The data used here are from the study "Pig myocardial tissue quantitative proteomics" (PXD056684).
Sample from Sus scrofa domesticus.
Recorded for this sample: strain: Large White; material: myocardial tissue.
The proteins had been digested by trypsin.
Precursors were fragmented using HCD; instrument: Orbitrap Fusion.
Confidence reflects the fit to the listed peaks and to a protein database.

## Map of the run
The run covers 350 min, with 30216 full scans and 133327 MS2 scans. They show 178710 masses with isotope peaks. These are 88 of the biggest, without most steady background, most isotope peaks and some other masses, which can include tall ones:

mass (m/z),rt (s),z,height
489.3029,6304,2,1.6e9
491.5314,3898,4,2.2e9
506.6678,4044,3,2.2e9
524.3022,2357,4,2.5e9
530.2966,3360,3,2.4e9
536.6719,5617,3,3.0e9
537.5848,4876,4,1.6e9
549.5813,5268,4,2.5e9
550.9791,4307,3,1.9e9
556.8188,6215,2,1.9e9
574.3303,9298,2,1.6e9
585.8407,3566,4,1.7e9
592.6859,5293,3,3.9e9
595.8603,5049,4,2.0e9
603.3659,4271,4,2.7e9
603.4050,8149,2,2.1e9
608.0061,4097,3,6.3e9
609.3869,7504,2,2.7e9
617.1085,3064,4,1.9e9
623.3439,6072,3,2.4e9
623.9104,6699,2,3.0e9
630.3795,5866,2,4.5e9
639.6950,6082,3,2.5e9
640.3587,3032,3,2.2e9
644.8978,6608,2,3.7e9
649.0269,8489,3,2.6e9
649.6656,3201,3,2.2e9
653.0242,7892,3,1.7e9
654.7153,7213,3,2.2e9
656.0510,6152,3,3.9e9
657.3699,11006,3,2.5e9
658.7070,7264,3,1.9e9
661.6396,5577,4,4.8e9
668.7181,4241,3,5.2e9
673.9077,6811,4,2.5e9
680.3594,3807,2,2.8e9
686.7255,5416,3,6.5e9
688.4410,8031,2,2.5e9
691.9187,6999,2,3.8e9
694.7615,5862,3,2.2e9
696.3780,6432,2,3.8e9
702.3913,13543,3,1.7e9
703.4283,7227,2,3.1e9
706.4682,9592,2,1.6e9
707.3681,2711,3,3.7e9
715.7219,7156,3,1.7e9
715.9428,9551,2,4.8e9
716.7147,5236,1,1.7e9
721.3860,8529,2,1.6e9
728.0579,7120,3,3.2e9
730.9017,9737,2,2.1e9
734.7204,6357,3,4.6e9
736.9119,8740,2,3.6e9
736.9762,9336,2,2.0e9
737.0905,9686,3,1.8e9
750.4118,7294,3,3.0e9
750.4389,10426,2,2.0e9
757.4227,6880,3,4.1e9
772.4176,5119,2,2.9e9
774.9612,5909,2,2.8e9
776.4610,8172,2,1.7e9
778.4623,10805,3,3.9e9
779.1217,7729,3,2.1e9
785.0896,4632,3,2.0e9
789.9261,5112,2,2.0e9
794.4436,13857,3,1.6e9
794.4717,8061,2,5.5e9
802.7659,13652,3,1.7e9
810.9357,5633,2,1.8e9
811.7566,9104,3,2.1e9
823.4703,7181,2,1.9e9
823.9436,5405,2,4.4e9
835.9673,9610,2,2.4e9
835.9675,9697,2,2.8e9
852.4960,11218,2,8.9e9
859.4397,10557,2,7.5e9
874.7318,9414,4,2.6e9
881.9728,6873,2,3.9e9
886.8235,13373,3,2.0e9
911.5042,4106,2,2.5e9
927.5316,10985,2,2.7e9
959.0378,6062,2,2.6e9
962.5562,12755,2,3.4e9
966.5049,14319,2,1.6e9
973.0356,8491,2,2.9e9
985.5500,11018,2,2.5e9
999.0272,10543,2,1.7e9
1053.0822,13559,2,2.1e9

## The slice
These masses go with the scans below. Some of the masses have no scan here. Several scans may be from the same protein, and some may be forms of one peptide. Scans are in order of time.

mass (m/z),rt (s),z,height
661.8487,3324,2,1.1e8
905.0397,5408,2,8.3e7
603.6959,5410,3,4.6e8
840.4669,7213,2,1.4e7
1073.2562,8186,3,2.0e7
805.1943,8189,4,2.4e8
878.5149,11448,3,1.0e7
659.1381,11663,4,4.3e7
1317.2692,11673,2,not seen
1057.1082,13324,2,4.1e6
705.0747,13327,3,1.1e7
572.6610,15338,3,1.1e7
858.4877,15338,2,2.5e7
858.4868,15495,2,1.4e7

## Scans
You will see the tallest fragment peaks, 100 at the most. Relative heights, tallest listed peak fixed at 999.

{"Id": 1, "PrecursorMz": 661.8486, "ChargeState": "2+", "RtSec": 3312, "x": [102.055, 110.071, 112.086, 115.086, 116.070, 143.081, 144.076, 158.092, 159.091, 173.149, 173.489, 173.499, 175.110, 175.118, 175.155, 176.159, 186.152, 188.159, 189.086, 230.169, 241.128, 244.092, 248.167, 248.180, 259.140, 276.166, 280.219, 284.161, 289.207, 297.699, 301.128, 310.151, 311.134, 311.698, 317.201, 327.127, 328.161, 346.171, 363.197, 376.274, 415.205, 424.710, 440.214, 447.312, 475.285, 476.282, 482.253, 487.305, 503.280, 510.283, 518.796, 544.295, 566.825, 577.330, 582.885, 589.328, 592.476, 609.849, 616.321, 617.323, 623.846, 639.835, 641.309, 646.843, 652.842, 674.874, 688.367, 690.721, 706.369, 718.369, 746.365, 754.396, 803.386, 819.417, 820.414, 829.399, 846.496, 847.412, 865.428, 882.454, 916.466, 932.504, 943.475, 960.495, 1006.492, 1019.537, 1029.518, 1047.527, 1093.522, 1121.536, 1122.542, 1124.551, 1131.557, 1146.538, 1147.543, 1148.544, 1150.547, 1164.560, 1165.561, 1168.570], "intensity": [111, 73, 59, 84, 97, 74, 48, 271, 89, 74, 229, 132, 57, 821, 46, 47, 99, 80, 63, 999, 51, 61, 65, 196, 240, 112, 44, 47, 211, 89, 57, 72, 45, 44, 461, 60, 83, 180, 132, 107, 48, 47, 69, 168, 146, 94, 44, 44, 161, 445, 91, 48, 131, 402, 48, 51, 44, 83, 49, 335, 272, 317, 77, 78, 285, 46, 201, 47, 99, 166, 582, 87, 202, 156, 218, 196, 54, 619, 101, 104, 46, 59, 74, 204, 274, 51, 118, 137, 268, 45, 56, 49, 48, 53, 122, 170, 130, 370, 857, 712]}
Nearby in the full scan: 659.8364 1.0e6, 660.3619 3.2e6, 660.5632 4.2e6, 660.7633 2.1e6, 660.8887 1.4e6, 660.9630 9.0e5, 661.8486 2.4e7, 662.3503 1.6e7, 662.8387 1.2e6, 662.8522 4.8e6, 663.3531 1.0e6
Fragment annotation: 102.055 is imm. E | 112.086 is imm. R-NH3 | 158.092 is y(1)-NH3 | 159.091 is imm. W | 175.118 is y(1) | 189.086 is ST internal | 230.169 is cleaved tag | 244.092 is NE internal | 259.140 is y(2)-NH3 | 276.166 is y(2) | 289.207 is a(1) | 301.128 is WN internal | 317.201 is b(1) | 346.171 is y(3)-NH3 | 363.197 is y(3) | 475.285 is a(2) | 476.282 is y(4) | 503.280 is b(2) | 577.330 is y(5) | 589.328 is a(3) | 617.323 is b(3) | 652.842 is precursor-H2O^2+ | 688.367 is y(6)-H2O | 706.369 is y(6) | 718.369 is a(4) | 746.365 is b(4) | 803.386 is y(7)-NH3 | 819.417 is a(5) | 820.414 is y(7) | 829.399 is b(5)-H2O | 847.412 is b(5) | 932.504 is a(6) | 943.475 is b(6)-NH3 | 960.495 is b(6) | 1006.492 is y(8) | 1019.537 is a(7) | 1029.518 is b(7)-H2O | 1047.527 is b(7) | 1131.557 is b(8)-NH3
Suggested sequence: [TMT6plex]-SWNETLSTR
Reliability: 0.99

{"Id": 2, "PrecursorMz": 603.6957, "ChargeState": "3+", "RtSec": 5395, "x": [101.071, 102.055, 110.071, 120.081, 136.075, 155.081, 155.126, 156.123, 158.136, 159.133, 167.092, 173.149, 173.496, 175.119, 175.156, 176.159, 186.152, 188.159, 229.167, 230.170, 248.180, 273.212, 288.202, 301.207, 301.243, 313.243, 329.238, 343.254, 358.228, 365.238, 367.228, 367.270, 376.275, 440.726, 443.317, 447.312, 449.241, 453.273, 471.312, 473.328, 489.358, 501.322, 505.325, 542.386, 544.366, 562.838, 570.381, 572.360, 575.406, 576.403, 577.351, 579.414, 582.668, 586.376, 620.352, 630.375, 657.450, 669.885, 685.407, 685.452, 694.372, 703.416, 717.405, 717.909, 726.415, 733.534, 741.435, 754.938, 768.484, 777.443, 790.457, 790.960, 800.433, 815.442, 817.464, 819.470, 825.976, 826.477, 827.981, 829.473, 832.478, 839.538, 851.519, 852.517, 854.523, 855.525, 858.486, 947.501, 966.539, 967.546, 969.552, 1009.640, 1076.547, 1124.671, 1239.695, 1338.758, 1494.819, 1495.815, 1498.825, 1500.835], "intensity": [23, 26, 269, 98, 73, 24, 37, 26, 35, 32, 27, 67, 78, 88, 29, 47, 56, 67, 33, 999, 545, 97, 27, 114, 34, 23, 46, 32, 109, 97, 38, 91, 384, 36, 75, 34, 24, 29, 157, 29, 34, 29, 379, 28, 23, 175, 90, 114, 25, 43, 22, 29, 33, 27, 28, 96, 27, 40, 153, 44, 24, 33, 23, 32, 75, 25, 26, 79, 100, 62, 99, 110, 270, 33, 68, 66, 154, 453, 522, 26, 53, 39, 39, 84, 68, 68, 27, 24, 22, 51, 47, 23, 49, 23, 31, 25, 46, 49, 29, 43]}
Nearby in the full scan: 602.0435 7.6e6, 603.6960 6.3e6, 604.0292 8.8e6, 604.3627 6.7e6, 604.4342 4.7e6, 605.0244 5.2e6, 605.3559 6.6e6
Fragment annotation: 102.055 is imm. E | 120.081 is imm. F | 230.170 is cleaved tag | 273.212 is a(1) | 301.207 is b(1) | 358.228 is b(2) | 367.270 is y(2)^2+ | 376.275 is y(1) | 443.317 is a(3) | 471.312 is b(3) | 505.325 is y(4)^2+ | 542.386 is a(4) | 562.838 is y(5)^2+ | 570.381 is b(4) | 620.352 is y(6)^2+ | 669.885 is y(7)^2+ | 685.407 is b(5) | 717.405 is b(9)^2+ | 717.909 is y(8)-NH3^2+ | 733.534 is y(2) | 754.938 is y(9)^2+ | 800.433 is b(6) | 947.501 is b(7) | 1009.640 is y(4) | 1076.547 is b(8) | 1124.671 is y(5) | 1239.695 is y(6) | 1338.758 is y(7)
Suggested sequence: [TMT6plex]-AGLVDDFEK[TMT6plex]K[TMT6plex]
Reliability: 0.99

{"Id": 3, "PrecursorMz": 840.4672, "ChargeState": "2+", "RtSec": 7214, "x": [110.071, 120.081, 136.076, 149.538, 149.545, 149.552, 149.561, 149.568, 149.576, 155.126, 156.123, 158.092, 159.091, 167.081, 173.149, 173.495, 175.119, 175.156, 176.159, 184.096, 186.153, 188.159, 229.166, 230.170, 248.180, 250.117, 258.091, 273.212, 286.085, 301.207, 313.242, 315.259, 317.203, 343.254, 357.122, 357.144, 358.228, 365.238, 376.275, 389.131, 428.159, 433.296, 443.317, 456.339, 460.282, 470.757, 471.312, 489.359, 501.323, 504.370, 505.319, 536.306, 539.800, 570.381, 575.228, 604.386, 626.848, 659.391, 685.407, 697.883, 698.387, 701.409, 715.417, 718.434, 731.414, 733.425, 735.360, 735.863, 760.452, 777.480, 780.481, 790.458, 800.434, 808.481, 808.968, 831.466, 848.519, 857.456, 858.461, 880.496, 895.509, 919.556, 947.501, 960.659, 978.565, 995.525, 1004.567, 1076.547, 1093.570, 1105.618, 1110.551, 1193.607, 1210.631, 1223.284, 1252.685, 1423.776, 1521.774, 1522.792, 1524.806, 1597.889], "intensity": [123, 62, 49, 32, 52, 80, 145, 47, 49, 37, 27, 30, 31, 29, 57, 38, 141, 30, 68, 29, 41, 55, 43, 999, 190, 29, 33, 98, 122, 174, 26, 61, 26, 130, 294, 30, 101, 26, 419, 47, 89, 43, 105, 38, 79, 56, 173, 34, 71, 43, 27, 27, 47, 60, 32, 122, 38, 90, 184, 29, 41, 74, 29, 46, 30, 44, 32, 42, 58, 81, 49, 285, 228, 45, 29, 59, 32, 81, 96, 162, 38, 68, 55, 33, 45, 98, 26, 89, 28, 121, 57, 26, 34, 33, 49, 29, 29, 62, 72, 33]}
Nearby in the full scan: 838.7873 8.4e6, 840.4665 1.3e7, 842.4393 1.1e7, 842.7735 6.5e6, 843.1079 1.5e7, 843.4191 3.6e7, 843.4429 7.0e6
Relative to scan 2, this peptide measures about 129.15 Da lighter. Shared peaks include scan 2's b(2), b(3), b(4), b(5), b(6), b(7), b(8) and y(1). Shifted by that mass: that scan's y(2) to 604.386, y(4) to 880.496, y(5) to 995.525, y(6) to 1110.551.
Fragment annotation: 120.081 is imm. F | 230.170 is cleaved tag | 273.212 is a(1) | 301.207 is b(1) | 358.228 is b(2) | 376.275 is y(1) | 443.317 is a(3) | 471.312 is b(3) | 570.381 is b(4) | 604.386 is y(2) | 685.407 is b(5) | 715.417 is y(3)-H2O | 733.425 is y(3) | 800.434 is b(6) | 831.466 is precursor-H2O^2+ | 880.496 is y(4) | 947.501 is b(7) | 995.525 is y(5) | 1076.547 is b(8) | 1110.551 is y(6)
Suggested sequence: [TMT6plex]-AGLVDDFEK[Succinyl]K[TMT6plex]
Reliability: 0.90

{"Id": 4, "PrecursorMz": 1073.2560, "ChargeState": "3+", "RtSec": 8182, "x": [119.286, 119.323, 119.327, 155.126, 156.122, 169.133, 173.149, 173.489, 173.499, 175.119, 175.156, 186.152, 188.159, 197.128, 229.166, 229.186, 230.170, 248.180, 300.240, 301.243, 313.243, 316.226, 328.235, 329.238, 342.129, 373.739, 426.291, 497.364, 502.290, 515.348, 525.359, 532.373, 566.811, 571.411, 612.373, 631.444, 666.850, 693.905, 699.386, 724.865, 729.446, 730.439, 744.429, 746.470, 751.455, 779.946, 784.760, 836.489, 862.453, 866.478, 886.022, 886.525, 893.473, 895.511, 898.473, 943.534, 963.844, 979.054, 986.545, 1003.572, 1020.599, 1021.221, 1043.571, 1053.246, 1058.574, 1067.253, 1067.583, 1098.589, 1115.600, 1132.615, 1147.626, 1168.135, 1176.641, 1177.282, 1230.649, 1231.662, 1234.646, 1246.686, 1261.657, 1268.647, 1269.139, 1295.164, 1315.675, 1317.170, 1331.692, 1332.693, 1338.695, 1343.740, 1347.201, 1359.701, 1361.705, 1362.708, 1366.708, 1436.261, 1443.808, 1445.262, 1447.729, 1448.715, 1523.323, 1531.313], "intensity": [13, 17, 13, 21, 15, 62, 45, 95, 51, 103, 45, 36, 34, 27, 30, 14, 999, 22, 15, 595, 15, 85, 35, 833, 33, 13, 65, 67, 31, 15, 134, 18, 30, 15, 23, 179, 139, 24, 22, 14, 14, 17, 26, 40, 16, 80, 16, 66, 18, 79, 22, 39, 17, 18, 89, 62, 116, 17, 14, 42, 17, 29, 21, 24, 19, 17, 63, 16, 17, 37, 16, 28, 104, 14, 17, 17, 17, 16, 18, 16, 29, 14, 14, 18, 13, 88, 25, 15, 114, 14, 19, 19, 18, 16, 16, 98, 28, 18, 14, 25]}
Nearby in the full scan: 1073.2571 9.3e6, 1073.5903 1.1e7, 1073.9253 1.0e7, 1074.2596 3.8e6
Fragment annotation: 169.133 is PV-CO internal | 175.119 is y(1) | 197.128 is PV internal | 230.170 is cleaved tag | 301.243 is a(1) | 316.226 is y(3)^2+ | 329.238 is b(1) | 342.129 is PED internal | 373.739 is y(4)^2+ | 426.291 is b(2) | 497.364 is a(3) | 502.290 is y(6)^2+ | 515.348 is y(2)-NH3 | 525.359 is b(3) | 532.373 is y(2) | 566.811 is y(7)^2+ | 612.373 is b(7)^2+ | 631.444 is y(3) | 666.850 is y(9)^2+ | 693.905 is b(8)^2+ | 699.386 is PEDK[TMT6plex] internal | 729.446 is y(4)-NH3 | 744.429 is b(9)^2+ | 746.470 is y(4) | 751.455 is b(5) | 779.946 is b(10)^2+ | 836.489 is b(11)^2+ | 862.453 is PEDK[TMT6plex]Y internal | 866.478 is b(6) | 886.022 is b(12)^2+ | 886.525 is b(12)^2+ 13C | 895.511 is PVPEDK[TMT6plex] internal | 898.473 is y(19)^3+ | 943.534 is b(13)^2+ | 963.844 is y(21)^3+ | 979.054 is b(14)^2+ | 986.545 is y(6)-NH3 | 1003.572 is y(6) | 1043.571 is b(15)^2+ | 1067.253 is precursor-H2O^3+ | 1067.583 is precursor-NH3^3+ | 1132.615 is y(7) | 1168.135 is y(16)-NH3^2+ | 1176.641 is y(16)^2+ | 1261.657 is y(8) | 1315.675 is y(9)-NH3 | 1332.693 is y(9) | 1338.695 is y(19)-NH3^2+ | 1347.201 is y(19)^2+ | 1436.261 is y(21)-H2O^2+ | 1445.262 is y(21)^2+ | 1447.729 is y(10)
Suggested sequence: [TMT6plex]-VPVPEDK[TMT6plex]YTALVDAEEQEDVK[TMT6plex]R
Reliability: 0.99

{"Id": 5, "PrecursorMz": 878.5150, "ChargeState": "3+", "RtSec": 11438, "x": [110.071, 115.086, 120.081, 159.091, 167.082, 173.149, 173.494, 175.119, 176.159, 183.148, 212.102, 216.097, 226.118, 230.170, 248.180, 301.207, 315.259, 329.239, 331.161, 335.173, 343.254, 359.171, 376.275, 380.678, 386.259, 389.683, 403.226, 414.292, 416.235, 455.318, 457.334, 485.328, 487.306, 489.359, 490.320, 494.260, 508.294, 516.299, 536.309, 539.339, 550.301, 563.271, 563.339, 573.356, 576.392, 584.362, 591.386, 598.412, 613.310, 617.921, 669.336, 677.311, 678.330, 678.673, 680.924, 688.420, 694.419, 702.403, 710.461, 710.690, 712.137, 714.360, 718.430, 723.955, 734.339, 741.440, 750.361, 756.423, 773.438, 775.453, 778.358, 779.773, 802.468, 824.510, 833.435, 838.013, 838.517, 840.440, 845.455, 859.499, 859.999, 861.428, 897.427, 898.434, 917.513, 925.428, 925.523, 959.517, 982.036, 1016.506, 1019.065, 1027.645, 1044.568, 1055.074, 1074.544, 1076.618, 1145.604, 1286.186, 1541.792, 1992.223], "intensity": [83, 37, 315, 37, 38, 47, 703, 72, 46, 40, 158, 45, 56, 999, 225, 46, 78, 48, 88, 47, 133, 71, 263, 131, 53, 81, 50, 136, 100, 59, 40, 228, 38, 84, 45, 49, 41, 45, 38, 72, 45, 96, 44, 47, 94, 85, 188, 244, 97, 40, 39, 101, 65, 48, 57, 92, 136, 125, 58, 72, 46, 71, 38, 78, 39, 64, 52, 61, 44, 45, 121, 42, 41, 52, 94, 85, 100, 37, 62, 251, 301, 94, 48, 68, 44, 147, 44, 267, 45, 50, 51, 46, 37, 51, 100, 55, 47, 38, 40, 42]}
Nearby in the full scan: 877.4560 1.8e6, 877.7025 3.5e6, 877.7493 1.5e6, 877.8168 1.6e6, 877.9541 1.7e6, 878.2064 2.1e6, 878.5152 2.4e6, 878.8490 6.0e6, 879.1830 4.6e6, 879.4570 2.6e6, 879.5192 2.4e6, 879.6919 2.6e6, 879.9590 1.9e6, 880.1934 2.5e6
Fragment annotation: 159.091 is imm. W | 230.170 is cleaved tag | 315.259 is a(1) | 343.254 is b(1) | 376.275 is y(1) | 414.292 is b(2) | 457.334 is a(3) | 485.328 is b(3) | 494.260 is PPAID internal | 539.339 is y(2) | 584.362 is PEK[TMT6plex] internal | 591.386 is b(7)^2+ | 598.412 is b(4) | 702.403 is y(3) | 723.955 is b(10)^2+ | 773.438 is y(4) | 824.510 is b(6) | 838.013 is b(12)^2+ | 838.517 is b(12)^2+ 13C | 959.517 is y(5) | 1074.544 is y(6)
Suggested sequence: [TMT6plex]-LAALPEK[TMT6plex]PPAIDWAYYK[TMT6plex]
Reliability: 0.99

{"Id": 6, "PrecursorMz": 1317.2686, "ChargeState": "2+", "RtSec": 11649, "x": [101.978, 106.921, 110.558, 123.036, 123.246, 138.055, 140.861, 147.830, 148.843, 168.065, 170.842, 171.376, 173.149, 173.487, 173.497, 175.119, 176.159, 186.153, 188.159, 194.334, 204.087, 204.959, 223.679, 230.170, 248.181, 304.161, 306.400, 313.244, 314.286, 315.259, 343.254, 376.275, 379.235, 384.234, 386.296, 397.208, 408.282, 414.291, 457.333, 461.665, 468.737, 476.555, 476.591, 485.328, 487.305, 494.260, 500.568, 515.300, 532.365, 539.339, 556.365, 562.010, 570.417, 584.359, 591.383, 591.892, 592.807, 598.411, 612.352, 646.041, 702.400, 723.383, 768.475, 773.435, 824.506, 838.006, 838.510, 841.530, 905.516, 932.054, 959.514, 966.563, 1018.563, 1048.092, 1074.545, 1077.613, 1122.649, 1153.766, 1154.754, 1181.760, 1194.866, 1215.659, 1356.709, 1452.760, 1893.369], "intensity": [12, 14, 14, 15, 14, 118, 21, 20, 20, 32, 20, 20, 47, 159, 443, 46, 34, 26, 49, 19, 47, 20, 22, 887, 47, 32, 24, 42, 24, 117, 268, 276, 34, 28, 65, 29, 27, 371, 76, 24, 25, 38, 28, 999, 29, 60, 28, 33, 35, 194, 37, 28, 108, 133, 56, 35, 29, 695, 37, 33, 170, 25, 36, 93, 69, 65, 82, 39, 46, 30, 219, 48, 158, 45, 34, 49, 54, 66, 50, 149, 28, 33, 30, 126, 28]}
Same neutral mass as scan 5, at another charge, but 4 min later. The peaks in common include scan 5's b(6), b(12)^2+, y(1), y(2), y(3), y(4), y(5) and y(6).
Fragment annotation: 230.170 is cleaved tag | 315.259 is a(1) | 343.254 is b(1) | 376.275 is y(1) | 379.235 is PPAI internal | 386.296 is a(2) | 397.208 is PAID internal | 414.291 is b(2) | 457.333 is a(3) | 485.328 is b(3) | 487.305 is EK[TMT6plex] internal | 494.260 is PPAID internal | 539.339 is y(2) | 570.417 is a(4) | 584.359 is PEK[TMT6plex] internal | 598.411 is b(4) | 702.400 is y(3) | 773.435 is y(4) | 824.506 is b(6) | 838.006 is b(12)^2+ | 838.510 is b(12)^2+ 13C | 905.516 is y(11)^2+ | 959.514 is y(5) | 966.563 is b(14)^2+ | 1018.563 is y(13)^2+ | 1048.092 is b(15)^2+ | 1074.545 is y(6) | 1153.766 is a(7) | 1181.760 is b(7) | 1452.760 is y(10)
Suggested sequence: [TMT6plex]-LAALPEK[TMT6plex]PPAIDWAYYK[TMT6plex]
Reliability: 0.99

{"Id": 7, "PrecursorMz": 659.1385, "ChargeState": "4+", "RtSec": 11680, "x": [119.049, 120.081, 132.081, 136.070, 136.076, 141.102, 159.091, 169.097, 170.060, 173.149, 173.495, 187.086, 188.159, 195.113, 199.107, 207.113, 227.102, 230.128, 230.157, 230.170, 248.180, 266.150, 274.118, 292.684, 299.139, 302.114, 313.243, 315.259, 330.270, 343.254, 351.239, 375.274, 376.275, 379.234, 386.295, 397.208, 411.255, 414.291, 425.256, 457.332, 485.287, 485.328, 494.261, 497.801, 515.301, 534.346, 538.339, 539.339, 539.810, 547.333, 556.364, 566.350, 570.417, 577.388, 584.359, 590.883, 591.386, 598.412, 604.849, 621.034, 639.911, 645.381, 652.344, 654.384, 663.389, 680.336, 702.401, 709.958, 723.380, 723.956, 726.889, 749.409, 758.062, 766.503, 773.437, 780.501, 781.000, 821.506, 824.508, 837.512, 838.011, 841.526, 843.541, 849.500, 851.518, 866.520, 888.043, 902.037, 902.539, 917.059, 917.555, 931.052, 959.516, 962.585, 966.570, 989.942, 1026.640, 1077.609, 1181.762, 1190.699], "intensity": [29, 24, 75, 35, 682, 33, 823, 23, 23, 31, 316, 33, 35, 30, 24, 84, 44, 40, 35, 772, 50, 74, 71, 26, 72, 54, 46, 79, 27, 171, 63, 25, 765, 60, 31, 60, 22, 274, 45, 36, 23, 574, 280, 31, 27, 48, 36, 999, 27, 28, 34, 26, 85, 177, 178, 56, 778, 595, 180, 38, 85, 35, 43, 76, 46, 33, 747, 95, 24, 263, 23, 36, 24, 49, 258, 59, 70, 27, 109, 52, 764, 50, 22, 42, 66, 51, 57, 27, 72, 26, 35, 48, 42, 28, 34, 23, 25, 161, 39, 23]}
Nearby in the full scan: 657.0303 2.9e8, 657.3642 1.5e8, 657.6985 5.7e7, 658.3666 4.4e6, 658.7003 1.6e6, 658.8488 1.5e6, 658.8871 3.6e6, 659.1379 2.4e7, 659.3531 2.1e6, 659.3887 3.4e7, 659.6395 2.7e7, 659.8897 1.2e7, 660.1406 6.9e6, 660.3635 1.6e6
Same neutral mass as scan 5, in a different charge state, but 4 min later. Recurring here: that scan's b(7)^2+, b(10)^2+, b(12)^2+, y(1), y(2), y(3), y(4) and y(5).
Fragment annotation: 136.076 is imm. Y | 141.102 is PA-CO internal | 159.091 is imm. W | 169.097 is PA internal | 195.113 is PP internal | 199.107 is PE-CO internal | 227.102 is PE internal | 230.170 is cleaved tag | 266.150 is PPA internal | 274.118 is DW-CO internal | 302.114 is DW internal | 315.259 is a(1) | 343.254 is b(1) | 376.275 is y(1) | 379.234 is PPAI internal | 386.295 is a(2) | 397.208 is PAID internal | 414.291 is b(2) | 457.332 is a(3) | 485.328 is b(3) | 494.261 is PPAID internal | 539.339 is y(2) | 566.350 is PEK[TMT6plex]-H2O internal | 570.417 is a(4) | 584.359 is PEK[TMT6plex] internal | 591.386 is b(7)^2+ | 598.412 is b(4) | 639.911 is b(8)^2+ | 680.336 is PPAIDW internal | 702.401 is y(3) | 723.956 is b(10)^2+ | 726.889 is y(10)^2+ | 773.437 is y(4) | 780.501 is b(11)^2+ | 781.000 is b(11)^2+ 13C | 824.508 is b(6) | 838.011 is b(12)^2+ | 849.500 is PEK[TMT6plex]PPA internal | 931.052 is b(13)^2+ | 959.516 is y(5) | 966.570 is b(14)^2+ | 1181.762 is b(7)
Suggested sequence: [TMT6plex]-LAALPEK[TMT6plex]PPAIDWAYYK[TMT6plex]
Reliability: 0.99

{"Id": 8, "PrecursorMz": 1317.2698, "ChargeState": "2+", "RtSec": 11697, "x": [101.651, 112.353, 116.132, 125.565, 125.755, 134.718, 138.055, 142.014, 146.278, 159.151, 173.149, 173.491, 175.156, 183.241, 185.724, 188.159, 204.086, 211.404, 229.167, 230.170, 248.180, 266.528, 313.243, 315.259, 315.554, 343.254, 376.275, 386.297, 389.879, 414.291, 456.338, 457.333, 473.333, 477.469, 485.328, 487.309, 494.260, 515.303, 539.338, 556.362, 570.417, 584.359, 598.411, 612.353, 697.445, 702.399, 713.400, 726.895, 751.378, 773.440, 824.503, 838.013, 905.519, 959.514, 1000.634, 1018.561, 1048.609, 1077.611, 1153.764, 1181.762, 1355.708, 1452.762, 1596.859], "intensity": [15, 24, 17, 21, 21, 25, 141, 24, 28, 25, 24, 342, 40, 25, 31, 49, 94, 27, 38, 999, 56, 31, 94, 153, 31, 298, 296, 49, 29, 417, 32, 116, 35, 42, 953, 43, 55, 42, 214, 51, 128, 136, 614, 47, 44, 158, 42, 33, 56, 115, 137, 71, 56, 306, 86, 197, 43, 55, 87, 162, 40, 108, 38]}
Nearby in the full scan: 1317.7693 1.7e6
Same neutral mass as scan 7, in a different charge state and at about the same time. The peaks in common include that scan's b(7), b(12)^2+, y(1), y(2), y(3), y(4), y(5) and y(10)^2+.
Fragment annotation: 230.170 is cleaved tag | 315.259 is a(1) | 343.254 is b(1) | 376.275 is y(1) | 386.297 is a(2) | 414.291 is b(2) | 457.333 is a(3) | 485.328 is b(3) | 487.309 is EK[TMT6plex] internal | 494.260 is PPAID internal | 539.338 is y(2) | 570.417 is a(4) | 584.359 is PEK[TMT6plex] internal | 598.411 is b(4) | 697.445 is LPEK[TMT6plex] internal | 702.399 is y(3) | 726.895 is y(10)^2+ | 773.440 is y(4) | 824.503 is b(6) | 838.013 is b(12)^2+ | 905.519 is y(11)^2+ | 959.514 is y(5) | 1018.561 is y(13)^2+ | 1153.764 is a(7) | 1181.762 is b(7) | 1355.708 is y(9) | 1452.762 is y(10)
Suggested sequence: [TMT6plex]-LAALPEK[TMT6plex]PPAIDWAYYK[TMT6plex]
Reliability: 0.99

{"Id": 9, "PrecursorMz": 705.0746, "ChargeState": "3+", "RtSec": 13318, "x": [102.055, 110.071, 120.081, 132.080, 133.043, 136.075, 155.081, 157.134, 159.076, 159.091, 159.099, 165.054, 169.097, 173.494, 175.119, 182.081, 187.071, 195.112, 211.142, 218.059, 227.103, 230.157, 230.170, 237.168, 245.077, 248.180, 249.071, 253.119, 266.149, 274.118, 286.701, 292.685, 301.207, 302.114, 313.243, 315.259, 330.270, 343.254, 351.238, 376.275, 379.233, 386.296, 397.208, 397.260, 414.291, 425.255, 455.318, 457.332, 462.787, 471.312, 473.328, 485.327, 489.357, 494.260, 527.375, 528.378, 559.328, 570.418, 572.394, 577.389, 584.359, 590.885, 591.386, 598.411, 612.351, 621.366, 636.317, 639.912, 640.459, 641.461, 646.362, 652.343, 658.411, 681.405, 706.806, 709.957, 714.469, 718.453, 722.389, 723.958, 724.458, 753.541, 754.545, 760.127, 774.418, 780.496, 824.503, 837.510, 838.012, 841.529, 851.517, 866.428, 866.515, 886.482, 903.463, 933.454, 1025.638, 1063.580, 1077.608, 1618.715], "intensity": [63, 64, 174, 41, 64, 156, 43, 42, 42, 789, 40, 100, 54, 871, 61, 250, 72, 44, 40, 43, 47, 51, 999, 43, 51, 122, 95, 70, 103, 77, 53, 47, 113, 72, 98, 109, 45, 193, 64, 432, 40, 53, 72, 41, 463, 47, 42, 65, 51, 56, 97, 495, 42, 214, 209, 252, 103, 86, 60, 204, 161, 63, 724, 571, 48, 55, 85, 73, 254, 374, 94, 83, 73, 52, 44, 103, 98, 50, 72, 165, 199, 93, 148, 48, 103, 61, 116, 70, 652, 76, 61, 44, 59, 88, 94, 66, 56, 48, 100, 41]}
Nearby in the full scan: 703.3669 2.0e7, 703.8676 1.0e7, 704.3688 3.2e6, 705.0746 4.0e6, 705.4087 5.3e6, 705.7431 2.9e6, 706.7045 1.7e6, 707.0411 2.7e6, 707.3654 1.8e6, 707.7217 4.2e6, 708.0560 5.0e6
Relative to scan 6, this peptide measures about 520.32 Da lighter. Recurring here: that scan's b(1), b(2), b(3), b(4), b(6) and b(12)^2+. Shifted by that mass: that scan's y(3) to 182.081 (y(1) here), y(4) to 253.119 (y(2) here).
Fragment annotation: 102.055 is imm. E | 136.075 is imm. Y | 159.091 is imm. W | 182.081 is y(1) | 230.170 is cleaved tag | 253.119 is y(2) | 266.149 is PPA internal | 315.259 is a(1) | 343.254 is b(1) | 379.233 is PPAI internal | 386.296 is a(2) | 397.208 is PAID internal | 414.291 is b(2) | 457.332 is a(3) | 485.327 is b(3) | 494.260 is PPAID internal | 570.418 is a(4) | 584.359 is PEK[TMT6plex] internal | 591.386 is b(7)^2+ | 598.411 is b(4) | 639.912 is b(8)^2+ | 723.958 is b(10)^2+ | 724.458 is b(10)^2+ 13C | 780.496 is b(11)^2+ | 824.503 is b(6) | 838.012 is b(12)^2+
Suggested sequence: [TMT6plex]-LAALPEK[TMT6plex]PPAIDWAY
Reliability: 0.99

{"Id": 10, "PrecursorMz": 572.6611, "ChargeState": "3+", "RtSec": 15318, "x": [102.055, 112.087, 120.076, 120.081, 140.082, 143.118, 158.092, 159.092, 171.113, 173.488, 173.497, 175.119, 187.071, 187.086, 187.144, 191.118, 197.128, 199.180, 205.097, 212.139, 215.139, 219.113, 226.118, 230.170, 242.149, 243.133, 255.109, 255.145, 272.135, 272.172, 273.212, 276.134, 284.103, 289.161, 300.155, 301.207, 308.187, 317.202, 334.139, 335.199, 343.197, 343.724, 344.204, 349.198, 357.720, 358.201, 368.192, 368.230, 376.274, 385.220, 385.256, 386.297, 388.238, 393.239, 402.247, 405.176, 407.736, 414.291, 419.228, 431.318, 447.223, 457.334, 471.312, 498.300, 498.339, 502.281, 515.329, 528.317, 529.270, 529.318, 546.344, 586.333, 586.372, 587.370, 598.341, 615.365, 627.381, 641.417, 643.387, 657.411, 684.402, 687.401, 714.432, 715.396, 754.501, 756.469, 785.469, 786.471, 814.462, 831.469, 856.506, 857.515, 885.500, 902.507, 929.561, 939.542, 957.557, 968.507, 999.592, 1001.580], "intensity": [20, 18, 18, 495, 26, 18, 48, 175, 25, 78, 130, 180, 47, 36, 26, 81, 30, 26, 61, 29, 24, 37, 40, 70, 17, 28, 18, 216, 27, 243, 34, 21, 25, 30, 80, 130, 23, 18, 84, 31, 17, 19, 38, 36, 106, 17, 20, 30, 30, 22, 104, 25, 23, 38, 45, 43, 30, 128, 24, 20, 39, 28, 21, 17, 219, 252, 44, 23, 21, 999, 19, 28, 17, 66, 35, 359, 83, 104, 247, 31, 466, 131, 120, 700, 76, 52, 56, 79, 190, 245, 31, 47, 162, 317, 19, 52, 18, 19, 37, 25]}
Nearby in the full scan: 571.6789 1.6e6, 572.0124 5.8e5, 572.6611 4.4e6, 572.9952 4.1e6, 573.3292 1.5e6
Fragment annotation: 102.055 is imm. E | 112.087 is imm. R-NH3 | 120.081 is imm. F | 143.118 is VA-CO internal | 158.092 is y(1)-NH3 | 159.092 is imm. W | 171.113 is VA internal | 175.119 is y(1) | 187.071 is GE internal | 191.118 is AF-CO internal | 205.097 is FG internal | 215.139 is EI-CO internal | 219.113 is AF internal | 230.170 is cleaved tag | 243.133 is EI internal | 255.145 is y(2)-NH3 | 272.172 is y(2) | 273.212 is a(1) | 276.134 is AFG internal | 300.155 is GEI internal | 301.207 is b(1) | 334.139 is FGE internal | 368.230 is y(3)-NH3 | 385.256 is y(3) | 386.297 is a(2) | 405.176 is AFGE internal | 414.291 is b(2) | 447.223 is FGEI internal | 498.339 is y(4) | 529.318 is b(3) | 627.381 is y(5) | 684.402 is y(6) | 687.401 is a(4) | 715.396 is b(4) | 786.471 is a(5) | 814.462 is b(5) | 831.469 is y(7) | 885.500 is b(6) | 902.507 is y(8) | 1001.580 is y(9)
Suggested sequence: [TMT6plex]-AIDWVAFGEIIPR
Reliability: 0.99
Likely also present: [TMT6plex]-SANLVAATLGAILNR, charge 3, m/z 571.68; its peaks: 289.161 is y(2) | 388.238 is b(2) | 402.247 is y(3) | 502.281 is b(3) | 515.329 is y(4) | 615.365 is b(4) | 643.387 is y(6) | 714.432 is b(5) | 756.469 is y(7) | 785.469 is b(6) | 856.506 is b(7) | 857.515 is y(8) | 957.557 is b(8) | 999.592 is y(10)

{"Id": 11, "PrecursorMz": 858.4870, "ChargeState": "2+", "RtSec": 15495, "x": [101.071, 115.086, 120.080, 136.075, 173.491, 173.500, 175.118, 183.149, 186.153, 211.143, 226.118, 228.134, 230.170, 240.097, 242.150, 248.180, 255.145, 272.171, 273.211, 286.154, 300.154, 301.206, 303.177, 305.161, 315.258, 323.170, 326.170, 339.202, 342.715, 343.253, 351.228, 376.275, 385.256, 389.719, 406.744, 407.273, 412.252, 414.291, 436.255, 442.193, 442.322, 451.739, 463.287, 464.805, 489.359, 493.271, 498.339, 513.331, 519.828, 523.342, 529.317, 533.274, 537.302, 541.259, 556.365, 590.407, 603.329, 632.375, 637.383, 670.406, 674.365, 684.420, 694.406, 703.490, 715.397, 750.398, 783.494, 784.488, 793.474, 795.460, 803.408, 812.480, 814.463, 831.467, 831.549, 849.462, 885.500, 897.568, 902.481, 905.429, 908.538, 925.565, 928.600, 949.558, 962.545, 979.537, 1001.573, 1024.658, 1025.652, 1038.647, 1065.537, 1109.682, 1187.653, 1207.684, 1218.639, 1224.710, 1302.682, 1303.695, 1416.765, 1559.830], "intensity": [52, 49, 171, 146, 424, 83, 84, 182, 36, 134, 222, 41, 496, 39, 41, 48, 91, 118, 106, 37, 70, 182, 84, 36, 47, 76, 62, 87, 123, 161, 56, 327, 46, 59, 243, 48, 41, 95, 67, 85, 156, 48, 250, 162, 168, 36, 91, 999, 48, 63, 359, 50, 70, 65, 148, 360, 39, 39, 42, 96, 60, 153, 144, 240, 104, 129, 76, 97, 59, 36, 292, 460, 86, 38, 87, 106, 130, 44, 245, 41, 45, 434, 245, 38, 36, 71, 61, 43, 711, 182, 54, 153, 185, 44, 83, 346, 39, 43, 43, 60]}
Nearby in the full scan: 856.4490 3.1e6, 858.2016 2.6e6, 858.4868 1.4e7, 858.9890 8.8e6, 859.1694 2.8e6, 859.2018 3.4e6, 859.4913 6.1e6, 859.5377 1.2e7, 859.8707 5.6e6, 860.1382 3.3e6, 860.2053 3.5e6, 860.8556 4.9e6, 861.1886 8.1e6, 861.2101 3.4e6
The same neutral mass as scan 10, in a different charge state, but 3 min later. The peaks in common include scan 10's b(5), b(6), y(1), y(2), y(3), y(4), y(7) and y(9).
Fragment annotation: 120.080 is imm. F | 175.118 is y(1) | 230.170 is cleaved tag | 255.145 is y(2)-NH3 | 272.171 is y(2) | 273.211 is a(1) | 301.206 is b(1) | 385.256 is y(3) | 414.291 is b(2) | 498.339 is y(4) | 529.317 is b(3) | 715.397 is b(4) | 814.463 is b(5) | 831.467 is y(7) | 885.500 is b(6) | 1001.573 is y(9) | 1187.653 is y(10) | 1218.639 is b(9) | 1302.682 is y(11) | 1303.695 is y(11) 13C
Suggested sequence: [TMT6plex]-AIDWVAFGEIIPR
Reliability: 0.99

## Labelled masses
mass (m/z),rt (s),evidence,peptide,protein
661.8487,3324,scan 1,[TMT6plex]-SWNETLSTR,ATP5PD
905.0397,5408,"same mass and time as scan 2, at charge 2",[TMT6plex]-AGLVDDFEK[TMT6plex]K[TMT6plex],ATP5PD
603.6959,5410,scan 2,[TMT6plex]-AGLVDDFEK[TMT6plex]K[TMT6plex],ATP5PD
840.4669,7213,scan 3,[TMT6plex]-AGLVDDFEK[Succinyl]K[TMT6plex],ATP5PD
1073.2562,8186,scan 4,[TMT6plex]-VPVPEDK[TMT6plex]YTALVDAEEQEDVK[TMT6plex]R,ATP5PD
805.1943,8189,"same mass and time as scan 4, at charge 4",[TMT6plex]-VPVPEDK[TMT6plex]YTALVDAEEQEDVK[TMT6plex]R,ATP5PD
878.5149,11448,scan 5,[TMT6plex]-LAALPEK[TMT6plex]PPAIDWAYYK[TMT6plex],ATP5PD
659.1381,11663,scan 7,[TMT6plex]-LAALPEK[TMT6plex]PPAIDWAYYK[TMT6plex],ATP5PD
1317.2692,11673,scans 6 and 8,[TMT6plex]-LAALPEK[TMT6plex]PPAIDWAYYK[TMT6plex],ATP5PD
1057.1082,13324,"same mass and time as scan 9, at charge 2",[TMT6plex]-LAALPEK[TMT6plex]PPAIDWAY,ATP5PD
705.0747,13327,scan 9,[TMT6plex]-LAALPEK[TMT6plex]PPAIDWAY,ATP5PD
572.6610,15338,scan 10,[TMT6plex]-AIDWVAFGEIIPR,ATP5PD
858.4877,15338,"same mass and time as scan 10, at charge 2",[TMT6plex]-AIDWVAFGEIIPR,ATP5PD
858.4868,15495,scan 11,[TMT6plex]-AIDWVAFGEIIPR,ATP5PD

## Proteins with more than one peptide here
- Scans 1, 2, 3, 4, 5, 6, 7, 8, 9, 10 and 11: 6 peptides of ATP synthase peripheral stalk subunit d, mitochondrial (ATP5PD, A0A8D0MU98). These scans cover residues 20-32, 43-68, 74-83 and 89-110 of its 171 residues.